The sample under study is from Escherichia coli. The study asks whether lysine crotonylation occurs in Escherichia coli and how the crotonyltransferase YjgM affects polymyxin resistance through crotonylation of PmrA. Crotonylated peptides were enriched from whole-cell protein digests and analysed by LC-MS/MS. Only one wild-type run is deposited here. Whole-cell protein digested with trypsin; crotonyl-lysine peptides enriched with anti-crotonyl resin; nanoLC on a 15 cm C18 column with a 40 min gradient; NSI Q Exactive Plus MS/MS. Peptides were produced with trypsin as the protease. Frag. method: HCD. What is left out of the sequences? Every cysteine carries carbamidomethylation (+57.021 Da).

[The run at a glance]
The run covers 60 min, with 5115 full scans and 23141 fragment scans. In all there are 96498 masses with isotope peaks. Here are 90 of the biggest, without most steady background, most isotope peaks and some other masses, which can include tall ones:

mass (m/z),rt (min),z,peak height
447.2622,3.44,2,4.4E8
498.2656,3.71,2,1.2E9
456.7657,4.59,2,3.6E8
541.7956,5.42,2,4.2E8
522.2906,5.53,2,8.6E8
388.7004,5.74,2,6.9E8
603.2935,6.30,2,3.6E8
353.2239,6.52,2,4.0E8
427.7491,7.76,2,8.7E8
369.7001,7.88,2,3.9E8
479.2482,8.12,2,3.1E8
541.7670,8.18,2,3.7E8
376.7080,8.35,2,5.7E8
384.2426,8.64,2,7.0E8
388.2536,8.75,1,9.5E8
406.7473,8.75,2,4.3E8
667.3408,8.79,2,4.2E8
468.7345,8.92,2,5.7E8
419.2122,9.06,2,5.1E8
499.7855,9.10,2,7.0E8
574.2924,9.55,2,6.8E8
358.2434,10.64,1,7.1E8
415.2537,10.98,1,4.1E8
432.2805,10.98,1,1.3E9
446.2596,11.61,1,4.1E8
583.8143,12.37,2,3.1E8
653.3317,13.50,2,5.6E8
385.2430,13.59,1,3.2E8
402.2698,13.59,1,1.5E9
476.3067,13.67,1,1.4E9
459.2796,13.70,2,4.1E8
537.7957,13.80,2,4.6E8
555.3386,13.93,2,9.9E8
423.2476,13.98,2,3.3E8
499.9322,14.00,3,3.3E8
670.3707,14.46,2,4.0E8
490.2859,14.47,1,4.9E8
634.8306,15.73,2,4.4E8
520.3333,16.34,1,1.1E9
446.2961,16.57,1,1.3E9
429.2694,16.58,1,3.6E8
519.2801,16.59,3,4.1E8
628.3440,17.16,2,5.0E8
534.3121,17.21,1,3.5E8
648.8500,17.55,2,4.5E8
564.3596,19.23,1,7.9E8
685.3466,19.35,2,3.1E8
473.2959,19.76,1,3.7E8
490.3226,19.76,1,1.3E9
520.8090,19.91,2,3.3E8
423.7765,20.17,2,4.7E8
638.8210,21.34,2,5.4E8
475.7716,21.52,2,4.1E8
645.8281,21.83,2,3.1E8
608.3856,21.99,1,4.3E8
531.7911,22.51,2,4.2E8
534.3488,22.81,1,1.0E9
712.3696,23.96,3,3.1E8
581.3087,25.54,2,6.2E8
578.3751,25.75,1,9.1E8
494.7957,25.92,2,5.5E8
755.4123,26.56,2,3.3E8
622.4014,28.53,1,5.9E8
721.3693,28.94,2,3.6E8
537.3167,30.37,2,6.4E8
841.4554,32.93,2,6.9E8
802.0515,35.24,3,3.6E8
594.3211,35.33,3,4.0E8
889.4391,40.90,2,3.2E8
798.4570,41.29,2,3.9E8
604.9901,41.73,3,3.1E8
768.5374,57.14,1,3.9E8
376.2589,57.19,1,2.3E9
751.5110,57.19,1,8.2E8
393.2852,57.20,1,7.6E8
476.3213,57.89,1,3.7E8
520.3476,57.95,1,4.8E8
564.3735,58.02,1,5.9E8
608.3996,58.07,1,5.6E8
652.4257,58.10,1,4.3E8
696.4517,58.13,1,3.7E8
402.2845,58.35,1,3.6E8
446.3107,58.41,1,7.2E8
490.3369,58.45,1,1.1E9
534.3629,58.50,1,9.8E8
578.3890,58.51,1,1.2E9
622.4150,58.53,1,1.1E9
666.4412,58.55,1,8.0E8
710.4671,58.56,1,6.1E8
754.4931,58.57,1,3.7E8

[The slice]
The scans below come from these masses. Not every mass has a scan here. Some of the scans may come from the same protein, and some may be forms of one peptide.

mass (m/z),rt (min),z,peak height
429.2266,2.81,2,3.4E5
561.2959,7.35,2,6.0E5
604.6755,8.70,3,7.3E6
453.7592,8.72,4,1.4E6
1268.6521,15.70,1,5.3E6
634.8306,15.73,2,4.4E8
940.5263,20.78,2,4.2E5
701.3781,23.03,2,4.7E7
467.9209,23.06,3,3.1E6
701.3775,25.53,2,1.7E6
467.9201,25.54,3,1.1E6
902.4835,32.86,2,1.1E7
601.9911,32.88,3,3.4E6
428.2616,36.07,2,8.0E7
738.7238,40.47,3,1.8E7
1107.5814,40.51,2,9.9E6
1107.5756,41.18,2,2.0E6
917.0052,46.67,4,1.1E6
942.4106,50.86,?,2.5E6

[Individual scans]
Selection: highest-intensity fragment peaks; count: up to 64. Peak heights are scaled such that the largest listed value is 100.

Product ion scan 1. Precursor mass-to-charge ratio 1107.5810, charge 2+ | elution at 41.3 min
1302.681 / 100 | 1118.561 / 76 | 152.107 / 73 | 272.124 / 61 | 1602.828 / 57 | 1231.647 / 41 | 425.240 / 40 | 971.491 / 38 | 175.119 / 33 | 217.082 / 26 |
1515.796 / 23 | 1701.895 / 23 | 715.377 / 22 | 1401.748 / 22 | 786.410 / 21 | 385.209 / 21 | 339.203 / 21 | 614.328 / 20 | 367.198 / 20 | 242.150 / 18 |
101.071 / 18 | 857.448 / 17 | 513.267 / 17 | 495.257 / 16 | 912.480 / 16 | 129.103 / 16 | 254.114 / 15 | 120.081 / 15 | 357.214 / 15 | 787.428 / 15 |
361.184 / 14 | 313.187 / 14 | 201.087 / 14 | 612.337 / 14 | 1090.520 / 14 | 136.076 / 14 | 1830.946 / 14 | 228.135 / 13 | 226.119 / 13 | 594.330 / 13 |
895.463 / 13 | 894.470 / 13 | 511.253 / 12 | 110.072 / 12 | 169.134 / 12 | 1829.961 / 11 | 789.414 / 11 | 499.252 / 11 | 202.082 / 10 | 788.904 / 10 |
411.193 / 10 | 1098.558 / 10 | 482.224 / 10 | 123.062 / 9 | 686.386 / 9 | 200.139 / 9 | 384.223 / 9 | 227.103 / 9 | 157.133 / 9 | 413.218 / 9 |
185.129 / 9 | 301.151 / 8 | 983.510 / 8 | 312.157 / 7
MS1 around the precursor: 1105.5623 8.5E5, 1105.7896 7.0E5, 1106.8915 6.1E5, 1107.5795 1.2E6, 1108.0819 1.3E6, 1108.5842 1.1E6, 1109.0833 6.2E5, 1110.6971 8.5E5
Rank 1: EAAIQVSNVAIFNAATGK[Crotonyl]ADR
Confidence: 99%
Source protein: Large ribosomal subunit protein uL24 (rplX, P60625)
Peak identities: 101.071 (Q immonium); 120.081 (F immonium); 157.133 (int AI-CO); 175.119 (y1); 185.129 (int AI); 200.139 (int QV-CO); 201.087 (b2); 202.082 (int SN); 228.135 (int QV); 242.150 (int IQ); 254.114 (b3-H2O); 272.124 (b3); 301.151 (int VSN); 313.187 (int AIQ); 357.214 (a4); 361.184 (y3); 367.198 (b4-H2O); 384.223 (int AAIQ); 385.209 (b4); 495.257 (b5-H2O); 513.267 (b5); 594.330 (b6-H2O); 612.337 (b6); 614.328 (y5); 715.377 (y6); 786.410 (y7); 857.448 (y8); 894.470 (b9-H2O); 912.480 (b9); 971.491 (y9); 983.510 (b10); 1118.561 (y10); 1231.647 (y11); 1302.681 (y12); 1401.748 (y13); 1515.796 (y14); 1602.828 (y15); 1701.895 (y16); 1829.961 (y17)

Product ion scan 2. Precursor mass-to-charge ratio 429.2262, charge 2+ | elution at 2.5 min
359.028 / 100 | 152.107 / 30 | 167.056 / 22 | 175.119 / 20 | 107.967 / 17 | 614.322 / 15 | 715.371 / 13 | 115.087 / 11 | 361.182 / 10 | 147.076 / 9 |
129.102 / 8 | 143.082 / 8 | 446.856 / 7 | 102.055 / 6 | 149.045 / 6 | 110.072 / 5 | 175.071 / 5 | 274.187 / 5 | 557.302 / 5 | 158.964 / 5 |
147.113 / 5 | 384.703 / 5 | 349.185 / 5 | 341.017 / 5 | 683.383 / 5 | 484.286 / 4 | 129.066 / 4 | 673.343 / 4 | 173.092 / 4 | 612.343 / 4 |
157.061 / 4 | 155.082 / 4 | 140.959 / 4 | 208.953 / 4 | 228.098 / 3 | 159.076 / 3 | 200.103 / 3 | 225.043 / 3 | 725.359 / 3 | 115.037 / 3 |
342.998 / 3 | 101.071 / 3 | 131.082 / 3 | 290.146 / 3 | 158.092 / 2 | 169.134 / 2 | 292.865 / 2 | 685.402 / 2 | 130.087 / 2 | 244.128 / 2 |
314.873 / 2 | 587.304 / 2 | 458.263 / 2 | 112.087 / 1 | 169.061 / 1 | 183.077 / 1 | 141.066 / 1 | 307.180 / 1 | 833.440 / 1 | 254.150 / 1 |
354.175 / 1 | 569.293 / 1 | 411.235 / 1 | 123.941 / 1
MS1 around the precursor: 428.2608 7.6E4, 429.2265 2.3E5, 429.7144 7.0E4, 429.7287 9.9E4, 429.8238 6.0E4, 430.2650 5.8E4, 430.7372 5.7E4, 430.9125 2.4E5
Against scan 1, the neutral mass is about 1356.71 Da lighter. The peaks in common include that scan's y1, y3, y5 and y6.
Rank 1: AATGK[Crotonyl]ADR
Confidence: 90%
Source protein: Large ribosomal subunit protein uL24 (rplX, P60625)
Peak identities: 112.087 (R-NH3 immonium); 115.087 (a2); 143.082 (b2); 158.092 (y1-NH3); 175.119 (y1); 244.128 (b3); 290.146 (y2); 349.185 (y6-H2O++); 361.182 (y3); 384.703 (y7-H2O++); 557.302 (y4); 614.322 (y5); 715.371 (y6)

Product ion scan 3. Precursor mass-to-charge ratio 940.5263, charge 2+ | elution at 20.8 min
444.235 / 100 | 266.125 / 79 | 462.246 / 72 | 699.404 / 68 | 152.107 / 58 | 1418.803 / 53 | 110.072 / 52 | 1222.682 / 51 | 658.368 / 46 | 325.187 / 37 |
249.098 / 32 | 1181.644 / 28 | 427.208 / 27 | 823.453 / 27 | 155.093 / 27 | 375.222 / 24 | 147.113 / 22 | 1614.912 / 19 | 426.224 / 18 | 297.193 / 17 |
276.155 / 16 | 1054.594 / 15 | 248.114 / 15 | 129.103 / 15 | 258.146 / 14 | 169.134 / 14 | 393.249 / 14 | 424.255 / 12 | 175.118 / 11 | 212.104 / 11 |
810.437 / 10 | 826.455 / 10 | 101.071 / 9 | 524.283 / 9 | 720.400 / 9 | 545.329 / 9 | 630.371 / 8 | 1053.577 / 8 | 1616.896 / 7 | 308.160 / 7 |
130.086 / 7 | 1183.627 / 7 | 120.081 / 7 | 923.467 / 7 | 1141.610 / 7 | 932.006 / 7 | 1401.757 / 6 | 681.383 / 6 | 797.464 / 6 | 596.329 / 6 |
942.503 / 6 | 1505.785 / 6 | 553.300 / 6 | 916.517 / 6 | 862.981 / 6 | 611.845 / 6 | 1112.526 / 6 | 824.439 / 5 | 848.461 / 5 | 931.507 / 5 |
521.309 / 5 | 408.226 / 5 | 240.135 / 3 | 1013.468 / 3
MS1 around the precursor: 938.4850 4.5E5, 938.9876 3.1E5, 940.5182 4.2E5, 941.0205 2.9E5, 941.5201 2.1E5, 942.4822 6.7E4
Rank 1: HQK[Crotonyl]PVPALNQPGGIVEK
Confidence: 99%
Source protein: Large ribosomal subunit protein uL24 (rplX, P60625)
Peak identities: 101.071 (Q immonium); 110.072 (H immonium); 129.103 (y1-H2O); 130.086 (y1-NH3); 147.113 (y1); 212.104 (int PGG); 248.114 (b2-H2O); 249.098 (b2-NH3); 258.146 (y2-H2O); 266.125 (b2); 276.155 (y2); 297.193 (int QK[Crotonyl]-CO); 325.187 (int QK[Crotonyl]); 375.222 (y3); 393.249 (int K[Crotonyl]PV); 424.255 (int PGGIV); 444.235 (b3-H2O); 462.246 (b3); 521.309 (int QK[Crotonyl]PV); 524.283 (int PALNQ); 545.329 (y5); 553.300 (int PGGIVE); 611.845 (y12++); 630.371 (a5); 658.368 (b5); 699.404 (y7); 810.437 (y8-NH3); 826.455 (b7); 862.981 (y16-H2O++); 931.507 (precursor-H2O++); 932.006 (precursor-NH3++); 1053.577 (b9); 1054.594 (y10); 1181.644 (b10); 1222.682 (y12); 1418.803 (y14); 1614.912 (y15)

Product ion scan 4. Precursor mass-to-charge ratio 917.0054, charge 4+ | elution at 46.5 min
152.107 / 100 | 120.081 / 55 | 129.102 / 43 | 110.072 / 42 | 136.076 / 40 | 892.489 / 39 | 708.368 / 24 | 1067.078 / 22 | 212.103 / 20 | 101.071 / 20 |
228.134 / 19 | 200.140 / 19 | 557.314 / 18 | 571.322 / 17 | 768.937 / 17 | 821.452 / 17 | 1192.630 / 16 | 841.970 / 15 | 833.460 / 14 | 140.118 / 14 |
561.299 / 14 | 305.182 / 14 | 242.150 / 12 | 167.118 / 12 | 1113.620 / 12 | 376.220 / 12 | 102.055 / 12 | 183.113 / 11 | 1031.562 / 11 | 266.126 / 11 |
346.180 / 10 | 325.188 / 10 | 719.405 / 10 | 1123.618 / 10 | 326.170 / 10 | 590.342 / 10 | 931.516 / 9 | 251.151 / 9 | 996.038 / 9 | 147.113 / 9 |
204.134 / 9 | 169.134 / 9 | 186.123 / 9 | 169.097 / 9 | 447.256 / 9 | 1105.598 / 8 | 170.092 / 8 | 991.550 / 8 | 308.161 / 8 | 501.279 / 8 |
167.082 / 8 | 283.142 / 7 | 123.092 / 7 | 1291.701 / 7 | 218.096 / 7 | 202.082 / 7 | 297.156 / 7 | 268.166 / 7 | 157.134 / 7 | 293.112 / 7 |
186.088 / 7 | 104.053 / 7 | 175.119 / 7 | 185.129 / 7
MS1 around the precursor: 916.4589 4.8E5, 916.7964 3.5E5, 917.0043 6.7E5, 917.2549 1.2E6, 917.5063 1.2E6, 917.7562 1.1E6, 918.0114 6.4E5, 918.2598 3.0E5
Rank 1: HQKPVPALNQPGGIVEK[Crotonyl]EAAIQVSNVAIFNAATGK
Confidence: 99%
Source protein: Large ribosomal subunit protein uL24 (rplX, P60625)
Peak identities: 101.071 (Q immonium); 102.055 (E immonium); 110.072 (H immonium); 120.081 (F immonium); 129.102 (y1-H2O); 147.113 (y1); 157.134 (int AL-CO); 169.097 (int PA); 185.129 (int AL); 186.088 (int NA); 186.123 (y2-H2O); 200.140 (int LN-CO); 202.082 (int SN); 204.134 (y2); 212.103 (int PGG); 228.134 (int LN); 242.150 (int IQ); 266.126 (b2); 268.166 (int VPA); 283.142 (int QPG); 305.182 (y3); 308.161 (int EK[Crotonyl]-H2O); 325.188 (int PGGI); 326.170 (int EK[Crotonyl]); 376.220 (y4); 447.256 (y5); 557.314 (b10++); 561.299 (y6); 590.342 (b5); 708.368 (y7); 719.405 (b14++); 768.937 (b15++); 821.452 (y8); 833.460 (b16++); 892.489 (y9); 931.516 (b17++); 991.550 (y10); 996.038 (b18++); 1031.562 (b19++); 1067.078 (b20++); 1105.598 (y11); 1113.620 (b10); 1123.618 (b21++); 1192.630 (y12); 1291.701 (y13)

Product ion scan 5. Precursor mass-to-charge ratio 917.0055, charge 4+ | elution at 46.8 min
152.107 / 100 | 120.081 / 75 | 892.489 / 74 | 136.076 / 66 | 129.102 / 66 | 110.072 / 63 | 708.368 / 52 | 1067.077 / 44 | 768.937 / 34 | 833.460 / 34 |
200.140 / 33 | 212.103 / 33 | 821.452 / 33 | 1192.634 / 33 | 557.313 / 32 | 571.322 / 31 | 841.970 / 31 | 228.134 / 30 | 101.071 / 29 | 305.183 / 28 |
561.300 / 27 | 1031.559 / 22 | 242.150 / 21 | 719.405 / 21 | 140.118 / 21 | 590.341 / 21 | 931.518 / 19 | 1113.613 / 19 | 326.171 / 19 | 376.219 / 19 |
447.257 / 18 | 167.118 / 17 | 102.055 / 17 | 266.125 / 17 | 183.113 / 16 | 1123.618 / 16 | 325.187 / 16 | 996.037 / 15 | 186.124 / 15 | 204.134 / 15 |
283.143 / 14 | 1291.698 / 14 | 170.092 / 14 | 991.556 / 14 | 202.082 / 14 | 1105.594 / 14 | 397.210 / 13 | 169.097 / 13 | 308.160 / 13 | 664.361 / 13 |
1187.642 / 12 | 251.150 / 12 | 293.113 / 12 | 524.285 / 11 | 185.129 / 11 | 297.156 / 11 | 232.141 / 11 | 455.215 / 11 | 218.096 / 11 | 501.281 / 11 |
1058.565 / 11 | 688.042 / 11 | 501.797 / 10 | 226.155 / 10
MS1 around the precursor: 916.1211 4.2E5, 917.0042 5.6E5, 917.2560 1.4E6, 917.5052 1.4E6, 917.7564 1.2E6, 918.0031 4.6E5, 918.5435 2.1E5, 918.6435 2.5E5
Same precursor as scan 4 and at about the same time. Recurring here: scan 4's y6, y7, y8, y9, y10, y11, y12 and y13.
Rank 1: HQKPVPALNQPGGIVEK[Crotonyl]EAAIQVSNVAIFNAATGK
Confidence: 99%
Source protein: Large ribosomal subunit protein uL24 (rplX, P60625)
Peak identities: 101.071 (Q immonium); 102.055 (E immonium); 110.072 (H immonium); 120.081 (F immonium); 129.102 (y1-H2O); 169.097 (int PA); 185.129 (int AL); 186.124 (y2-H2O); 200.140 (int LN-CO); 202.082 (int SN); 204.134 (y2); 212.103 (int PGG); 226.155 (int KP); 228.134 (int LN); 242.150 (int IQ); 266.125 (b2); 305.183 (y3); 308.160 (int EK[Crotonyl]-H2O); 325.187 (int PGGI); 326.171 (int EK[Crotonyl]); 376.219 (y4); 397.210 (int K[Crotonyl]EA); 447.257 (y5); 455.215 (int EK[Crotonyl]E); 524.285 (int PALNQ); 557.313 (b10++); 561.300 (y6); 590.341 (b5); 664.361 (b18+++); 688.042 (b19+++); 708.368 (y7); 719.405 (b14++); 768.937 (b15++); 821.452 (y8); 833.460 (b16++); 892.489 (y9); 931.518 (b17++); 991.556 (y10); 996.037 (b18++); 1031.559 (b19++); 1058.565 (b20-NH3++); 1067.077 (b20++); 1105.594 (y11); 1113.613 (b10); 1123.618 (b21++); 1187.642 (b22++); 1192.634 (y12); 1291.698 (y13)

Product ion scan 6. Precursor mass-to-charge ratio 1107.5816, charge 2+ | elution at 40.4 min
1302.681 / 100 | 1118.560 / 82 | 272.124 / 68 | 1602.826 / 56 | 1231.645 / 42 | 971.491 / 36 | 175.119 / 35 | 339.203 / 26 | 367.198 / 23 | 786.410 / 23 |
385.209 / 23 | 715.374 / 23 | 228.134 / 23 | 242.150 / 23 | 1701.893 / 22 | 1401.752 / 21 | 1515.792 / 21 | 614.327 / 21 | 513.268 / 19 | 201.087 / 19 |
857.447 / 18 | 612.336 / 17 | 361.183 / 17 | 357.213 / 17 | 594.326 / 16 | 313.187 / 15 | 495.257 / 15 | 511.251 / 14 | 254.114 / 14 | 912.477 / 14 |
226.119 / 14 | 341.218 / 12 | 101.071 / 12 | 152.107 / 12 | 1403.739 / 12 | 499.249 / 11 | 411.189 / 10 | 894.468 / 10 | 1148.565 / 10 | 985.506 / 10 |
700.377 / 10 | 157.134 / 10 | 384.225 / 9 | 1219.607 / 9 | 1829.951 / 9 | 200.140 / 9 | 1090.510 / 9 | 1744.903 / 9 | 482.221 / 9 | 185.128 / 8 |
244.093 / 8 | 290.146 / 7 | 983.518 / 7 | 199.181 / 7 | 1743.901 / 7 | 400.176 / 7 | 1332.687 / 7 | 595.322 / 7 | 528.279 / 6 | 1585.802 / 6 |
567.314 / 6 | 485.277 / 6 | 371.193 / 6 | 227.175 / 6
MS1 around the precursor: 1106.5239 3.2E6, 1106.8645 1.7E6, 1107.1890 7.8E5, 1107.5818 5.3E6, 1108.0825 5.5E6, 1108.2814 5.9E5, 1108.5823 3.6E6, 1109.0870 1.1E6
The same precursor as scan 1. The peaks in common include that scan's y10, y11, y12, y13, y14, y15, y16 and y17.
Rank 1: EAAIQVSNVAIFNAATGK[Crotonyl]ADR
Confidence: 99%
Source protein: Large ribosomal subunit protein uL24 (rplX, P60625)
Peak identities: 101.071 (Q immonium); 157.134 (int AI-CO); 175.119 (y1); 185.128 (int AI); 200.140 (int QV-CO); 201.087 (b2); 228.134 (int QV); 242.150 (int IQ); 254.114 (b3-H2O); 272.124 (b3); 290.146 (y2); 313.187 (int AIQ); 341.218 (int IQV); 357.213 (a4); 361.183 (y3); 367.198 (b4-H2O); 384.225 (int AAIQ); 385.209 (b4); 495.257 (b5-H2O); 513.268 (b5); 594.326 (b6-H2O); 612.336 (b6); 614.327 (y5); 715.374 (y6); 786.410 (y7); 857.447 (y8); 894.468 (b9-H2O); 912.477 (b9); 971.491 (y9); 983.518 (b10); 1118.560 (y10); 1231.645 (y11); 1302.681 (y12); 1401.752 (y13); 1515.792 (y14); 1585.802 (y15-NH3); 1602.826 (y15); 1701.893 (y16); 1829.951 (y17)

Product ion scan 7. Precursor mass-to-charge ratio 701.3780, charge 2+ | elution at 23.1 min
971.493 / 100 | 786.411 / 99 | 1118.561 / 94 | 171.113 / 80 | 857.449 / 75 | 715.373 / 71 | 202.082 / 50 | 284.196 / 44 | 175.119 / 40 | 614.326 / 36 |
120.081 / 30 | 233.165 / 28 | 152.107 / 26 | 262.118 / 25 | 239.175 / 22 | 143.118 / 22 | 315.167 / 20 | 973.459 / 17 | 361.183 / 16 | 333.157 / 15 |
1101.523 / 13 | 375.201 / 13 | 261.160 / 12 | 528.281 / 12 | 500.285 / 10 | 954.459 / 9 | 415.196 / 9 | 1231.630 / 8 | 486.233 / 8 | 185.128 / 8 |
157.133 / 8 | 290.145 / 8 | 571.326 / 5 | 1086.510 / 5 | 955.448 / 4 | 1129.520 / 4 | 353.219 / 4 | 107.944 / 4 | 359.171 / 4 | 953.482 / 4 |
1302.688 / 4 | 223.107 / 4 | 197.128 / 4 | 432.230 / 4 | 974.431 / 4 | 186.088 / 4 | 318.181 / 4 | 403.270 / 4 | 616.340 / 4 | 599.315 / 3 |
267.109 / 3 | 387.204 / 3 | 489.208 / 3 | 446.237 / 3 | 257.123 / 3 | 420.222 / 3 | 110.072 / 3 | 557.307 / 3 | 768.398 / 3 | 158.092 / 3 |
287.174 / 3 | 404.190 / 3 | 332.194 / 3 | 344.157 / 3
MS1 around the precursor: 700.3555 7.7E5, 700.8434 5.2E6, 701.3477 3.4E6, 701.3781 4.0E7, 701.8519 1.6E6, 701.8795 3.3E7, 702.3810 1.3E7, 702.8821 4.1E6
Relative to scan 2, the neutral mass is about 544.30 Da heavier. The peaks in common include that scan's y1, y2, y3, y4, y5 and y6.
Rank 1: VAIFNAATGK[Crotonyl]ADR
Confidence: 90%
Source protein: Large ribosomal subunit protein uL24 (rplX, P60625)
Peak identities: 120.081 (F immonium); 143.118 (a2); 157.133 (int AI-CO); 158.092 (y1-NH3); 171.113 (b2); 175.119 (y1); 185.128 (int AI); 186.088 (int NA); 233.165 (int IF-CO); 257.123 (int NAA); 261.160 (int IF); 262.118 (int FN); 284.196 (b3); 290.145 (y2); 332.194 (int AIF); 333.157 (int FNA); 344.157 (y3-NH3); 361.183 (y3); 375.201 (int IFN); 404.190 (int FNAA); 420.222 (y8-H2O++); 446.237 (int AIFN); 528.281 (b5-NH3); 557.307 (y4); 599.315 (b6-NH3); 614.326 (y5); 616.340 (b6); 715.373 (y6); 768.398 (y7-H2O); 786.411 (y7); 857.449 (y8); 953.482 (y9-H2O); 954.459 (y9-NH3); 971.493 (y9); 1101.523 (y10-NH3); 1118.561 (y10); 1302.688 (y12)

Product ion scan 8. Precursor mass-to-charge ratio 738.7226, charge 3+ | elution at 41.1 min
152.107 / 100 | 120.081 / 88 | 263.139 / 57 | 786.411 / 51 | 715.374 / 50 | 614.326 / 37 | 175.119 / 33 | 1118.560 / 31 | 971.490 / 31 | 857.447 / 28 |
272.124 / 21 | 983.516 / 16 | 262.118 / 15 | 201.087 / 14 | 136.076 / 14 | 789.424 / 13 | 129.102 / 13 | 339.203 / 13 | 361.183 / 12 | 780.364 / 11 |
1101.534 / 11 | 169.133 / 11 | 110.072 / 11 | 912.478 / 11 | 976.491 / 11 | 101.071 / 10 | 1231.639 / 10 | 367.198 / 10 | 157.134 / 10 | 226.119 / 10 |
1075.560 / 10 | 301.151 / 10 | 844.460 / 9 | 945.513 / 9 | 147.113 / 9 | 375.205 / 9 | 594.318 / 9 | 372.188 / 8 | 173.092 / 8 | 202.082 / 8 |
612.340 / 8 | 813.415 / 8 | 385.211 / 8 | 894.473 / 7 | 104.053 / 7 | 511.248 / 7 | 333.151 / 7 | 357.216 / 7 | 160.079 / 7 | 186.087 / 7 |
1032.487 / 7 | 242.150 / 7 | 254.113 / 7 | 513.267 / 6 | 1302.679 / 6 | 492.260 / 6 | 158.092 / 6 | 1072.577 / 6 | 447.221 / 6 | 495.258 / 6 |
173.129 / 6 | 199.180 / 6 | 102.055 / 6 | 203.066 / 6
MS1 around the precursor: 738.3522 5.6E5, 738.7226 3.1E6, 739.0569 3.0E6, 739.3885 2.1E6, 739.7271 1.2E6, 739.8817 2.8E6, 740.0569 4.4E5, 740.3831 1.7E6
Same neutral mass as scan 1, in a different charge state and at about the same time. Shared peaks include that scan's y5, y6, y7, y8, y9, y10, y11 and y12.
Rank 1: EAAIQVSNVAIFNAATGK[Crotonyl]ADR
Confidence: 99%
Source protein: Large ribosomal subunit protein uL24 (rplX, P60625)
Peak identities: 101.071 (Q immonium); 102.055 (a1); 120.081 (F immonium); 158.092 (y1-NH3); 173.092 (a2); 175.119 (y1); 186.087 (int NA); 201.087 (b2); 202.082 (int SN); 242.150 (int IQ); 254.113 (b3-H2O); 262.118 (int FN); 272.124 (b3); 301.151 (int VSN); 357.216 (a4); 361.183 (y3); 367.198 (b4-H2O); 372.188 (int SNVA); 375.205 (int IFN); 385.211 (b4); 495.258 (b5-H2O); 513.267 (b5); 612.340 (b6); 614.326 (y5); 715.374 (y6); 786.411 (y7); 813.415 (b8); 857.447 (y8); 894.473 (b9-H2O); 912.478 (b9); 971.490 (y9); 983.516 (b10); 1101.534 (y10-NH3); 1118.560 (y10); 1231.639 (y11); 1302.679 (y12)

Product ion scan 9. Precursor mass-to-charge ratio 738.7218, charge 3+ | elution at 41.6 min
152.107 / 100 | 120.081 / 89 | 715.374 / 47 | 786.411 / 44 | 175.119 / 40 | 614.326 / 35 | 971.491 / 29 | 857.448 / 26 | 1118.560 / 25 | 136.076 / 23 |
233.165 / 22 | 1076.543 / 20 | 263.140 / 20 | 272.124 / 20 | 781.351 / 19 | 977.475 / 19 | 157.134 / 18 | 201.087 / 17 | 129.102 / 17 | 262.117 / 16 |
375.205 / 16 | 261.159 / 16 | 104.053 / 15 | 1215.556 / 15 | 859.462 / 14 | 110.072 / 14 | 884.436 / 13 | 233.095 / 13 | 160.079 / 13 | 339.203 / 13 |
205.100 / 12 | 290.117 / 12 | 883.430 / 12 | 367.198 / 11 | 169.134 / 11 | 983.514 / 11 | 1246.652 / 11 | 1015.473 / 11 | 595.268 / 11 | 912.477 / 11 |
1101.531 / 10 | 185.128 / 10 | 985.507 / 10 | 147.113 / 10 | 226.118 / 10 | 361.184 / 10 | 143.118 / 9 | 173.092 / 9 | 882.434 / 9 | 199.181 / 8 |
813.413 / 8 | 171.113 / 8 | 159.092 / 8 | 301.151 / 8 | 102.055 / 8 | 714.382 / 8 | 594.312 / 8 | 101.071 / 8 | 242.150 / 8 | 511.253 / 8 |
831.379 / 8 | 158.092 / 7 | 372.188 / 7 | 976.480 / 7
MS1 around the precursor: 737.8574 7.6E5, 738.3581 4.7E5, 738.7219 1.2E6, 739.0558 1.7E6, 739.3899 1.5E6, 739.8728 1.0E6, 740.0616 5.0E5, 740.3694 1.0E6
Same precursor as scan 8. Shared peaks include that scan's y1, y3, y5, y6, y7, y8, y9 and y10.
Rank 1: EAAIQVSNVAIFNAATGK[Crotonyl]ADR
Confidence: 99%
Source protein: Large ribosomal subunit protein uL24 (rplX, P60625)
Peak identities: 101.071 (Q immonium); 102.055 (a1); 120.081 (F immonium); 143.118 (int VA-CO); 157.134 (int AI-CO); 158.092 (y1-NH3); 171.113 (int VA); 173.092 (a2); 175.119 (y1); 185.128 (int AI); 201.087 (b2); 233.165 (int IF-CO); 242.150 (int IQ); 261.159 (int IF); 262.117 (int FN); 272.124 (b3); 301.151 (int VSN); 361.184 (y3); 367.198 (b4-H2O); 372.188 (int SNVA); 375.205 (int IFN); 614.326 (y5); 715.374 (y6); 786.411 (y7); 813.413 (b8); 857.448 (y8); 912.477 (b9); 971.491 (y9); 983.514 (b10); 1101.531 (y10-NH3); 1118.560 (y10)

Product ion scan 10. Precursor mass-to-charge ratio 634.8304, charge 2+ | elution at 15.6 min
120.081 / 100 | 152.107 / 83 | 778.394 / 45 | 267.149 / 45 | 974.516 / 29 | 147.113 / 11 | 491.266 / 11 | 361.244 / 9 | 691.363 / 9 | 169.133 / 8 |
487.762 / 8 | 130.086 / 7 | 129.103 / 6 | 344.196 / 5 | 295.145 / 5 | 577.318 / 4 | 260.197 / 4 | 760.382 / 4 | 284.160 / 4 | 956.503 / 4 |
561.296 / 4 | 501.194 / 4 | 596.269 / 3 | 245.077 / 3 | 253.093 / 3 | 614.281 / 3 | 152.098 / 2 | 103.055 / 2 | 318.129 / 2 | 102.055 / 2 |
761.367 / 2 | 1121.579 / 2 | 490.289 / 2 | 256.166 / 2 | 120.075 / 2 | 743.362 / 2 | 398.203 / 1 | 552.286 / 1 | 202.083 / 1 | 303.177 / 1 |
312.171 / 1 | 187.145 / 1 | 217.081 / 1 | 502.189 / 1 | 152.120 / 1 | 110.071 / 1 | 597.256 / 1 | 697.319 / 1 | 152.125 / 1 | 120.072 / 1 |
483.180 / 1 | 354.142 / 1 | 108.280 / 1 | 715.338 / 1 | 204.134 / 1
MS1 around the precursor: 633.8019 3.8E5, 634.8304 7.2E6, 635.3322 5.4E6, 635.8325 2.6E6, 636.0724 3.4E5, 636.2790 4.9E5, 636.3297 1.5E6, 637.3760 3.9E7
Rank 1: FFK[Crotonyl]SNSETIK
Confidence: 99%
Source protein: Large ribosomal subunit protein uL24 (rplX, P60625)
Peak identities: 102.055 (E immonium); 120.081 (F immonium); 129.103 (y1-H2O); 130.086 (y1-NH3); 147.113 (y1); 202.083 (int SN); 217.081 (int SE); 256.166 (int K[Crotonyl]S-CO); 260.197 (y2); 267.149 (a2); 284.160 (int K[Crotonyl]S); 295.145 (b2); 318.129 (int SET); 344.196 (int FK[Crotonyl]); 361.244 (y3); 398.203 (int K[Crotonyl]SN); 487.762 (y8++); 490.289 (y4); 491.266 (b3); 552.286 (y9-H2O++); 561.296 (y9++); 577.318 (y5); 691.363 (y6); 760.382 (y7-H2O); 761.367 (b6-H2O); 778.394 (y7); 956.503 (y8-H2O); 974.516 (y8); 1121.579 (y9)

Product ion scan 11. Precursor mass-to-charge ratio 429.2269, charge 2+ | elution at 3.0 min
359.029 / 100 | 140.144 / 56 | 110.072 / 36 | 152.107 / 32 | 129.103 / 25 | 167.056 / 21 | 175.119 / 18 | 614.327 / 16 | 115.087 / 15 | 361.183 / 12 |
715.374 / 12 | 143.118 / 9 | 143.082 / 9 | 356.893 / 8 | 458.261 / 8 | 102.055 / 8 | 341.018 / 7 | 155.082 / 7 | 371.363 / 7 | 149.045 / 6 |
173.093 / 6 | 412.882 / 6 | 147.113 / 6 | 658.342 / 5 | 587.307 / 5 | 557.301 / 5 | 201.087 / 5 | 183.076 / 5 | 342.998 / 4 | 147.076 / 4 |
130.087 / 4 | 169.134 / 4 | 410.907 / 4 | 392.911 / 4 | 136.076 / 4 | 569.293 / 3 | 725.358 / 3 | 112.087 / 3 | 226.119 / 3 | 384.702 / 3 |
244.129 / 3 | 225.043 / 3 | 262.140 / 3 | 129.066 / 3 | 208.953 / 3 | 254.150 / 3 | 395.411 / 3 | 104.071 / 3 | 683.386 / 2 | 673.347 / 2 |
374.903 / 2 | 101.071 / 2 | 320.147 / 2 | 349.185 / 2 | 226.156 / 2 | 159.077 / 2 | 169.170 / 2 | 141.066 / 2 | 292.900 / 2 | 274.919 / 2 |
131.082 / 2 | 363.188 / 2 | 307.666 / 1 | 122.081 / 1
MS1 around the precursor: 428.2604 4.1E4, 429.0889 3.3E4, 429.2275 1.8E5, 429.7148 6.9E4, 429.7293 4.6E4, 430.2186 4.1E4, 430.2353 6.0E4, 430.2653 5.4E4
The same precursor as scan 2. The peaks in common include scan 2's b2, b3, y1, y3, y4, y5 and y6.
Rank 1: AATGK[Crotonyl]ADR
Confidence: 90%
Source protein: Large ribosomal subunit protein uL24 (rplX, P60625)
Peak identities: 112.087 (R-NH3 immonium); 115.087 (a2); 143.082 (b2); 175.119 (y1); 226.119 (b3-H2O); 244.129 (b3); 307.666 (y5++); 349.185 (y6-H2O++); 361.183 (y3); 384.702 (y7-H2O++); 557.301 (y4); 614.327 (y5); 715.374 (y6)

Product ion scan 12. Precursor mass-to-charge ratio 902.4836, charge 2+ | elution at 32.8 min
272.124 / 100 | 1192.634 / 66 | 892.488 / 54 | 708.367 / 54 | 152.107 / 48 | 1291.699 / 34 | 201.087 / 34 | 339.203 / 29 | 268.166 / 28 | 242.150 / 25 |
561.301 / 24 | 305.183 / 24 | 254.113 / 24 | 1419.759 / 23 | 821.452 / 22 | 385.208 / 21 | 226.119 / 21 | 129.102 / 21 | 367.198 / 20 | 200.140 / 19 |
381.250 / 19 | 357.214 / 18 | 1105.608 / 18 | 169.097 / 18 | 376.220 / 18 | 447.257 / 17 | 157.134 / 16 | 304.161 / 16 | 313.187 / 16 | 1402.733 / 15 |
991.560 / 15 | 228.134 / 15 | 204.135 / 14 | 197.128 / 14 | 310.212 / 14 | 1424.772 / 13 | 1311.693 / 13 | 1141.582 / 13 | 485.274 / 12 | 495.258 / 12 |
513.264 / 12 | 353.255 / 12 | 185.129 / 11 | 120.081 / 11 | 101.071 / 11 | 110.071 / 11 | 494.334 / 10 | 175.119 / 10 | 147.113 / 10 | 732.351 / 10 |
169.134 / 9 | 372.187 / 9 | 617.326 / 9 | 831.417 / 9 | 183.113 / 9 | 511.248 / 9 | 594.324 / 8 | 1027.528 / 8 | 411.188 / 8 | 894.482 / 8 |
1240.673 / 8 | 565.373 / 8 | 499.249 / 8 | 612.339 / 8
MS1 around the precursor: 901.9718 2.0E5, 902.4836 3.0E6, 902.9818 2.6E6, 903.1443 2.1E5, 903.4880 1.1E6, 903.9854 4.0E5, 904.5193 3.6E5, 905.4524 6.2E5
Against scan 9, this peptide measures about 410.19 Da lighter. Shared peaks include that scan's b2 and b3. Shifted by that mass: scan 9's y5 to 204.135 (y2 here), y6 to 305.183 (y3 here), y7 to 376.220 (y4 here), y8 to 447.257 (y5 here), y9 to 561.301 (y6 here).
Rank 1: EAAIQVSNVAIFNAATGK
Confidence: 99%
Source protein: Large ribosomal subunit protein uL24 (rplX, P60625)
Peak identities: 101.071 (Q immonium); 120.081 (F immonium); 129.102 (y1-H2O); 147.113 (y1); 157.134 (int AI-CO); 185.129 (int AI); 200.140 (int QV-CO); 201.087 (b2); 204.135 (y2); 228.134 (int QV); 242.150 (int IQ); 254.113 (b3-H2O); 272.124 (b3); 305.183 (y3); 313.187 (int AIQ); 357.214 (a4); 367.198 (b4-H2O); 372.187 (int SNVA); 376.220 (y4); 385.208 (b4); 447.257 (y5); 485.274 (a5); 495.258 (b5-H2O); 513.264 (b5); 561.301 (y6); 594.324 (b6-H2O); 612.339 (b6); 708.367 (y7); 821.452 (y8); 892.488 (y9); 991.560 (y10); 1105.608 (y11); 1192.634 (y12); 1291.699 (y13); 1402.733 (y14-NH3); 1419.759 (y14)

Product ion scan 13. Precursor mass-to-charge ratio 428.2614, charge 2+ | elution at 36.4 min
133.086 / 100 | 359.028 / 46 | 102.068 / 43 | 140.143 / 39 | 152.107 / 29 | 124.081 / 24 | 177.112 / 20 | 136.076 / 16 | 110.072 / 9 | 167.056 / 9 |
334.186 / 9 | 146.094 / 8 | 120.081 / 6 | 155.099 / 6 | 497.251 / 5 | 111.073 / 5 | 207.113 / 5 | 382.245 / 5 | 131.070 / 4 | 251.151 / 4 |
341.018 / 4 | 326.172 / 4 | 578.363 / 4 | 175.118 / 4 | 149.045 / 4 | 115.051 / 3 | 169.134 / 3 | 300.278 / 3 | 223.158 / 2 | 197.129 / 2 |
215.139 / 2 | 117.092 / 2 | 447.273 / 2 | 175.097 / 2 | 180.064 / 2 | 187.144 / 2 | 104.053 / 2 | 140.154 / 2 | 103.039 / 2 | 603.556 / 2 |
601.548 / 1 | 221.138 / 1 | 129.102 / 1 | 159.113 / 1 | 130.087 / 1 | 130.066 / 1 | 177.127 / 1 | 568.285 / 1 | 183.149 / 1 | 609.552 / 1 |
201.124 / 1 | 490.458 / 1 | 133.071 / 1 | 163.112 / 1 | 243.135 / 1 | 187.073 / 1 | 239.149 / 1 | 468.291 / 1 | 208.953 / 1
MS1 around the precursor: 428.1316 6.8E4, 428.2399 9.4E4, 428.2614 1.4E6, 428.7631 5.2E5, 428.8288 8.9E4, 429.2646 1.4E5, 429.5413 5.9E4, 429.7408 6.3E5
Rank 1: not identified

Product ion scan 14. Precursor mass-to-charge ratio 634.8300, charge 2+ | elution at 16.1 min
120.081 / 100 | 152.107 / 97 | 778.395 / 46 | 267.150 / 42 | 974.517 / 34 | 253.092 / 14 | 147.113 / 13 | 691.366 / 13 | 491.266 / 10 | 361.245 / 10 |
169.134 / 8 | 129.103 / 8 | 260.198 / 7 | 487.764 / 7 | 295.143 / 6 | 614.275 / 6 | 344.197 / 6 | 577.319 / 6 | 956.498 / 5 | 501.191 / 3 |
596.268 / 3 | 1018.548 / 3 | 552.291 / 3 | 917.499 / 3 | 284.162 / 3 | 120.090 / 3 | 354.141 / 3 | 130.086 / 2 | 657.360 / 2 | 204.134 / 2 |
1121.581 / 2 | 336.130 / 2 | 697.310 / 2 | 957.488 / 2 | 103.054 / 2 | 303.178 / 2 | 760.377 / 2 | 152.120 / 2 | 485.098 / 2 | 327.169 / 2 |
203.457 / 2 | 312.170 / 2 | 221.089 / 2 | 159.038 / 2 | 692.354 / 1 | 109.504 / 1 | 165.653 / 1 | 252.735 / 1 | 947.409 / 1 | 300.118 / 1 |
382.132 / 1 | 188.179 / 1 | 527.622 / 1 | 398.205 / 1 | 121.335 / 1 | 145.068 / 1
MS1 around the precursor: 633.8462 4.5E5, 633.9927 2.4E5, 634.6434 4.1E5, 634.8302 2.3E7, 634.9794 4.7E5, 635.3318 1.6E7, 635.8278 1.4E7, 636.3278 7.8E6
The same precursor as scan 10. Recurring here: scan 10's y2, y3, y5, y6, y7, y8, y8++ and y9.
Rank 1: FFK[Crotonyl]SNSETIK
Confidence: 99%
Source protein: Large ribosomal subunit protein uL24 (rplX, P60625)
Peak identities: 120.081 (F immonium); 129.103 (y1-H2O); 130.086 (y1-NH3); 147.113 (y1); 260.198 (y2); 267.150 (a2); 284.162 (int K[Crotonyl]S); 295.143 (b2); 344.197 (int FK[Crotonyl]); 361.245 (y3); 398.205 (int K[Crotonyl]SN); 487.764 (y8++); 491.266 (b3); 552.291 (y9-H2O++); 577.319 (y5); 691.366 (y6); 760.377 (y7-H2O); 778.395 (y7); 956.498 (y8-H2O); 957.488 (y8-NH3); 974.517 (y8); 1121.581 (y9)

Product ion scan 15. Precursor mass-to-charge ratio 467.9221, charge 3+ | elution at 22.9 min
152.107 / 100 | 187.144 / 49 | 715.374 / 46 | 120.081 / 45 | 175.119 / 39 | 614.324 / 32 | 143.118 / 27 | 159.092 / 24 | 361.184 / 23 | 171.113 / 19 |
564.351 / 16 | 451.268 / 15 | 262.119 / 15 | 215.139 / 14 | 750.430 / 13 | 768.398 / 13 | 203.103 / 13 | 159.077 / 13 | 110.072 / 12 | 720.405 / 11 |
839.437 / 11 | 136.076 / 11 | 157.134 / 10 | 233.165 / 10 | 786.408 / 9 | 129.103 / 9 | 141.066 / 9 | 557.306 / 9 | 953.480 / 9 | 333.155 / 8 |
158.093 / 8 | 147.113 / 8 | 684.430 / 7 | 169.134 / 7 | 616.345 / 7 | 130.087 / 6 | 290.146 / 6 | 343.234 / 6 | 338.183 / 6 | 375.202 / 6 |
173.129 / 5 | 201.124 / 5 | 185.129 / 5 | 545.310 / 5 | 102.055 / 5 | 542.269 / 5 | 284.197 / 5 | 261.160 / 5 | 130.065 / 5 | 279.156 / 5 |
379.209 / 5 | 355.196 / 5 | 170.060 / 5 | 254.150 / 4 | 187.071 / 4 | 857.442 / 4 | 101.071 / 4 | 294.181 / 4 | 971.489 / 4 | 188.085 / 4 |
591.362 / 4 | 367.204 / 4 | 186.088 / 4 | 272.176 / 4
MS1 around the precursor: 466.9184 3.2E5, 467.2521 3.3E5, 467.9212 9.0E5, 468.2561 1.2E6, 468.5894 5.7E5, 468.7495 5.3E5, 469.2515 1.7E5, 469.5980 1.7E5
Same neutral mass as scan 7, in a different charge state and at about the same time. Recurring here: scan 7's y2, y3, y4, y5, y6, y7, y8 and y9.
Rank 1: VAIFNAATGK[Crotonyl]ADR
Confidence: 90%
Source protein: Large ribosomal subunit protein uL24 (rplX, P60625)
Peak identities: 120.081 (F immonium); 141.066 (int TG-H2O); 143.118 (a2); 157.134 (int AI-CO); 158.093 (y1-NH3); 159.077 (int TG); 171.113 (b2); 175.119 (y1); 185.129 (int AI); 186.088 (int NA); 187.071 (int AD); 233.165 (int IF-CO); 254.150 (int GK[Crotonyl]); 261.160 (int IF); 262.119 (int FN); 279.156 (y4++); 284.197 (b3); 290.146 (y2); 333.155 (int FNA); 355.196 (int TGK[Crotonyl]); 361.184 (y3); 375.202 (int IFN); 545.310 (b5); 557.306 (y4); 614.324 (y5); 616.345 (b6); 715.374 (y6); 768.398 (y7-H2O); 786.408 (y7); 839.437 (y8-H2O); 857.442 (y8); 953.480 (y9-H2O); 971.489 (y9)

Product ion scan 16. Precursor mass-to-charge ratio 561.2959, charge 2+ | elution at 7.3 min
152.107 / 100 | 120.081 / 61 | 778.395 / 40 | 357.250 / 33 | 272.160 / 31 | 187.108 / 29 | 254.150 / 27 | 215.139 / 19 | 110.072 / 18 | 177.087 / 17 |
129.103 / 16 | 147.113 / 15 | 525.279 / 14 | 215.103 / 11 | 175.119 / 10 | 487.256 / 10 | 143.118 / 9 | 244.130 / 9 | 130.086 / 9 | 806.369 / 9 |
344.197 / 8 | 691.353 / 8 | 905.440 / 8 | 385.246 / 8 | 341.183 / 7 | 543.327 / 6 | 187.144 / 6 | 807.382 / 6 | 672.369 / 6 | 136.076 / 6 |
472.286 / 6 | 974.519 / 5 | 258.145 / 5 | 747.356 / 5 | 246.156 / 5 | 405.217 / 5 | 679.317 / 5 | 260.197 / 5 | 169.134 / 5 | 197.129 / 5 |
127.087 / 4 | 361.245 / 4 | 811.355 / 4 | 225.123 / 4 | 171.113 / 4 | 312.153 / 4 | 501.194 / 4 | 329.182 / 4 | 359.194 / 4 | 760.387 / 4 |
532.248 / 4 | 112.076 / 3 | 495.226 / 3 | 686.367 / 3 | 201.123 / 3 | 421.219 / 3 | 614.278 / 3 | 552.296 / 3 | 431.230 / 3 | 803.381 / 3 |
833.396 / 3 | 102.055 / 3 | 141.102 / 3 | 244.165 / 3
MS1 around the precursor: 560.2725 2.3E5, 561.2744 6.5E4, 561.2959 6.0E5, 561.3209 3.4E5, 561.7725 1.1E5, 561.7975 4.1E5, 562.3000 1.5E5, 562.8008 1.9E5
Against scan 14, the neutral mass is about 147.07 Da lighter. Shared peaks include scan 14's y1, y2, y3, y7 and y8. Moved by the same mass: scan 14's b3 to 344.197 (b2 here).
Rank 1: FK[Crotonyl]SNSETIK
Confidence: 90%
Source protein: Large ribosomal subunit protein uL24 (rplX, P60625)
Peak identities: 102.055 (E immonium); 120.081 (F immonium); 129.103 (y1-H2O); 130.086 (y1-NH3); 147.113 (y1); 260.197 (y2); 344.197 (b2); 361.245 (y3); 431.230 (b3); 552.296 (precursor-H2O++); 760.387 (y7-H2O); 778.395 (y7); 974.519 (y8)

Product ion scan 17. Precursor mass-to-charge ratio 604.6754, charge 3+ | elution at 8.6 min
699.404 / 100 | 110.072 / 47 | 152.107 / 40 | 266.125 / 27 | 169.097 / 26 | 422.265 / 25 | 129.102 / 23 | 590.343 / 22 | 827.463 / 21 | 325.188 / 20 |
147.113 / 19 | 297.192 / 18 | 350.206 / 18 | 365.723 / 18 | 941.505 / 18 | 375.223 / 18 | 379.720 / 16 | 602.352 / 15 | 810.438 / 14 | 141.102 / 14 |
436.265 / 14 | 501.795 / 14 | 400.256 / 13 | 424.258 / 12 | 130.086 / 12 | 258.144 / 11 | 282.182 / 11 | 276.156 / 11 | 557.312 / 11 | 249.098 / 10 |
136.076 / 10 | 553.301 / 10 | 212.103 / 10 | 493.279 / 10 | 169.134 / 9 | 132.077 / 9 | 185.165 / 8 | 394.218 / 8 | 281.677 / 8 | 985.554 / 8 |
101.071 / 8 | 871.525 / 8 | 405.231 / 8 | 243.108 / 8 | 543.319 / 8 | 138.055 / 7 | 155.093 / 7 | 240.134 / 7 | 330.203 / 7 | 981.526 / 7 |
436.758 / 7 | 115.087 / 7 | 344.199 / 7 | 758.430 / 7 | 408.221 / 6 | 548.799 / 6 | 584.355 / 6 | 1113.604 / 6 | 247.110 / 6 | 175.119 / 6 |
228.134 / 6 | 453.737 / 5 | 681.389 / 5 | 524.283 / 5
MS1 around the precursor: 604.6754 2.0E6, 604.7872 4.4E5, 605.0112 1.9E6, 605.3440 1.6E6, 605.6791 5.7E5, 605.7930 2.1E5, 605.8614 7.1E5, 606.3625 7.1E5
Relative to scan 3, this peptide measures about 68.03 Da lighter. Recurring here: scan 3's b2, y1, y2, y3 and y7. Shifted by that mass: scan 3's b3 to 394.218, b5 to 590.343, b7 to 758.430, b9 to 985.554.
Rank 1: HQKPVPALNQPGGIVEK
Confidence: 99%
Source protein: Large ribosomal subunit protein uL24 (rplX, P60625)
Peak identities: 101.071 (Q immonium); 110.072 (H immonium); 129.102 (y1-H2O); 130.086 (y1-NH3); 141.102 (int PA-CO); 147.113 (y1); 169.097 (int PA); 212.103 (int PGG); 228.134 (int LN); 243.108 (int NQ); 249.098 (b2-NH3); 258.144 (y2-H2O); 266.125 (b2); 276.156 (y2); 282.182 (int PAL); 325.188 (int PGGI); 344.199 (b6++); 350.206 (y7++); 375.223 (y3); 379.720 (b7++); 394.218 (b3); 405.231 (y8-H2O++); 424.258 (int PGGIV); 436.265 (b8++); 493.279 (b9++); 524.283 (int PALNQ); 548.799 (b10-NH3++); 553.301 (int PGGIVE); 557.312 (b10++); 590.343 (b5); 602.352 (y6); 681.389 (y7-H2O); 699.404 (y7); 758.430 (b7); 810.438 (y8-NH3); 827.463 (y8); 871.525 (b8); 941.505 (y9); 985.554 (b9)

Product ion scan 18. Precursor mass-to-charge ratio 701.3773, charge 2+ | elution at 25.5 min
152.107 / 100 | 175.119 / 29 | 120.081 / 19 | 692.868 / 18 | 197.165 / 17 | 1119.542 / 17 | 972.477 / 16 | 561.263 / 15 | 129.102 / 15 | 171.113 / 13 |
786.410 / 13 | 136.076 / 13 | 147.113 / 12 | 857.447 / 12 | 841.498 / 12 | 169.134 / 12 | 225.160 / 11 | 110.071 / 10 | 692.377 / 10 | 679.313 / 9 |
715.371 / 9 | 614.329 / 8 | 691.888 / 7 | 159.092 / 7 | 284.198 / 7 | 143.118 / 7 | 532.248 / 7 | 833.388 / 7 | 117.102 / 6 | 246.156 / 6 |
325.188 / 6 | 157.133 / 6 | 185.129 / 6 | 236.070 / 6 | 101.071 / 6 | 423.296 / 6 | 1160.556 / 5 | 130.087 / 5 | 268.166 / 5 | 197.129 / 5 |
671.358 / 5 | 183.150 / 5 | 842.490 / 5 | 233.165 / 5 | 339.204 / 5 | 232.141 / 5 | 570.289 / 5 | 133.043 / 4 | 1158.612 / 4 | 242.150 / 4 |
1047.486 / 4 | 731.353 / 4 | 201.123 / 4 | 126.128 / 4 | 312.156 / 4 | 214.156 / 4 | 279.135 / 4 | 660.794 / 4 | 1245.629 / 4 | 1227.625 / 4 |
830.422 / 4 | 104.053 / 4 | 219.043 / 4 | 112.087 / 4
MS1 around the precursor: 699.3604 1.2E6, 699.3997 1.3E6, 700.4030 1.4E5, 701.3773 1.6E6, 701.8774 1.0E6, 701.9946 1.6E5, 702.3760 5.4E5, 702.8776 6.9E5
The same precursor as scan 7, but 2 min later. The peaks in common include scan 7's b2, b3, y1, y5, y6, y7 and y8.
Rank 1: VAIFNAATGK[Crotonyl]ADR
Confidence: 90%
Source protein: Large ribosomal subunit protein uL24 (rplX, P60625)
Peak identities: 112.087 (R-NH3 immonium); 120.081 (F immonium); 143.118 (a2); 171.113 (b2); 175.119 (y1); 284.198 (b3); 325.188 (int GK[Crotonyl]A); 614.329 (y5); 692.377 (precursor-H2O++); 692.868 (precursor-NH3++); 715.371 (y6); 786.410 (y7); 857.447 (y8); 1227.625 (b12)

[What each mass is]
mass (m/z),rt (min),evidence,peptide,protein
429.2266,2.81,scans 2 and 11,AATGK[Crotonyl]ADR,rplX
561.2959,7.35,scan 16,FK[Crotonyl]SNSETIK,rplX
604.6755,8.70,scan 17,HQKPVPALNQPGGIVEK,rplX
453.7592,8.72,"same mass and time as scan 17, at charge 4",HQKPVPALNQPGGIVEK,rplX
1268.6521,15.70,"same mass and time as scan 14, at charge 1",FFK[Crotonyl]SNSETIK,rplX
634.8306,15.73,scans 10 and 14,FFK[Crotonyl]SNSETIK,rplX
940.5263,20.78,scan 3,HQK[Crotonyl]PVPALNQPGGIVEK,rplX
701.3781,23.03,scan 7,VAIFNAATGK[Crotonyl]ADR,rplX
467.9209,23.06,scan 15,VAIFNAATGK[Crotonyl]ADR,rplX
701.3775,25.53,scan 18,VAIFNAATGK[Crotonyl]ADR,rplX
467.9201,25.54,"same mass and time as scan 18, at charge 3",VAIFNAATGK[Crotonyl]ADR,rplX
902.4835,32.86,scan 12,EAAIQVSNVAIFNAATGK,rplX
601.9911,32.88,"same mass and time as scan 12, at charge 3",EAAIQVSNVAIFNAATGK,rplX
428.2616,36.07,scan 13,"probably a PEG-type polymer or detergent, one of a series 44.026 Da apart in neutral mass",-
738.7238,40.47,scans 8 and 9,EAAIQVSNVAIFNAATGK[Crotonyl]ADR,rplX
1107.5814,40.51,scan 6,EAAIQVSNVAIFNAATGK[Crotonyl]ADR,rplX
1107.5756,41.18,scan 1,EAAIQVSNVAIFNAATGK[Crotonyl]ADR,rplX
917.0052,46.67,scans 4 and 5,HQKPVPALNQPGGIVEK[Crotonyl]EAAIQVSNVAIFNAATGK,rplX
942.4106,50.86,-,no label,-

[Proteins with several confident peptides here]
- Scans 1, 2, 3, 4, 5, 6, 7, 8, 9, 10, 11, 12, 14, 15, 16, 17 and 18: 8 peptides of Large ribosomal subunit protein uL24 (rplX, P60625). These scans cover residues 45-82 and 95-104 of its 104 residues.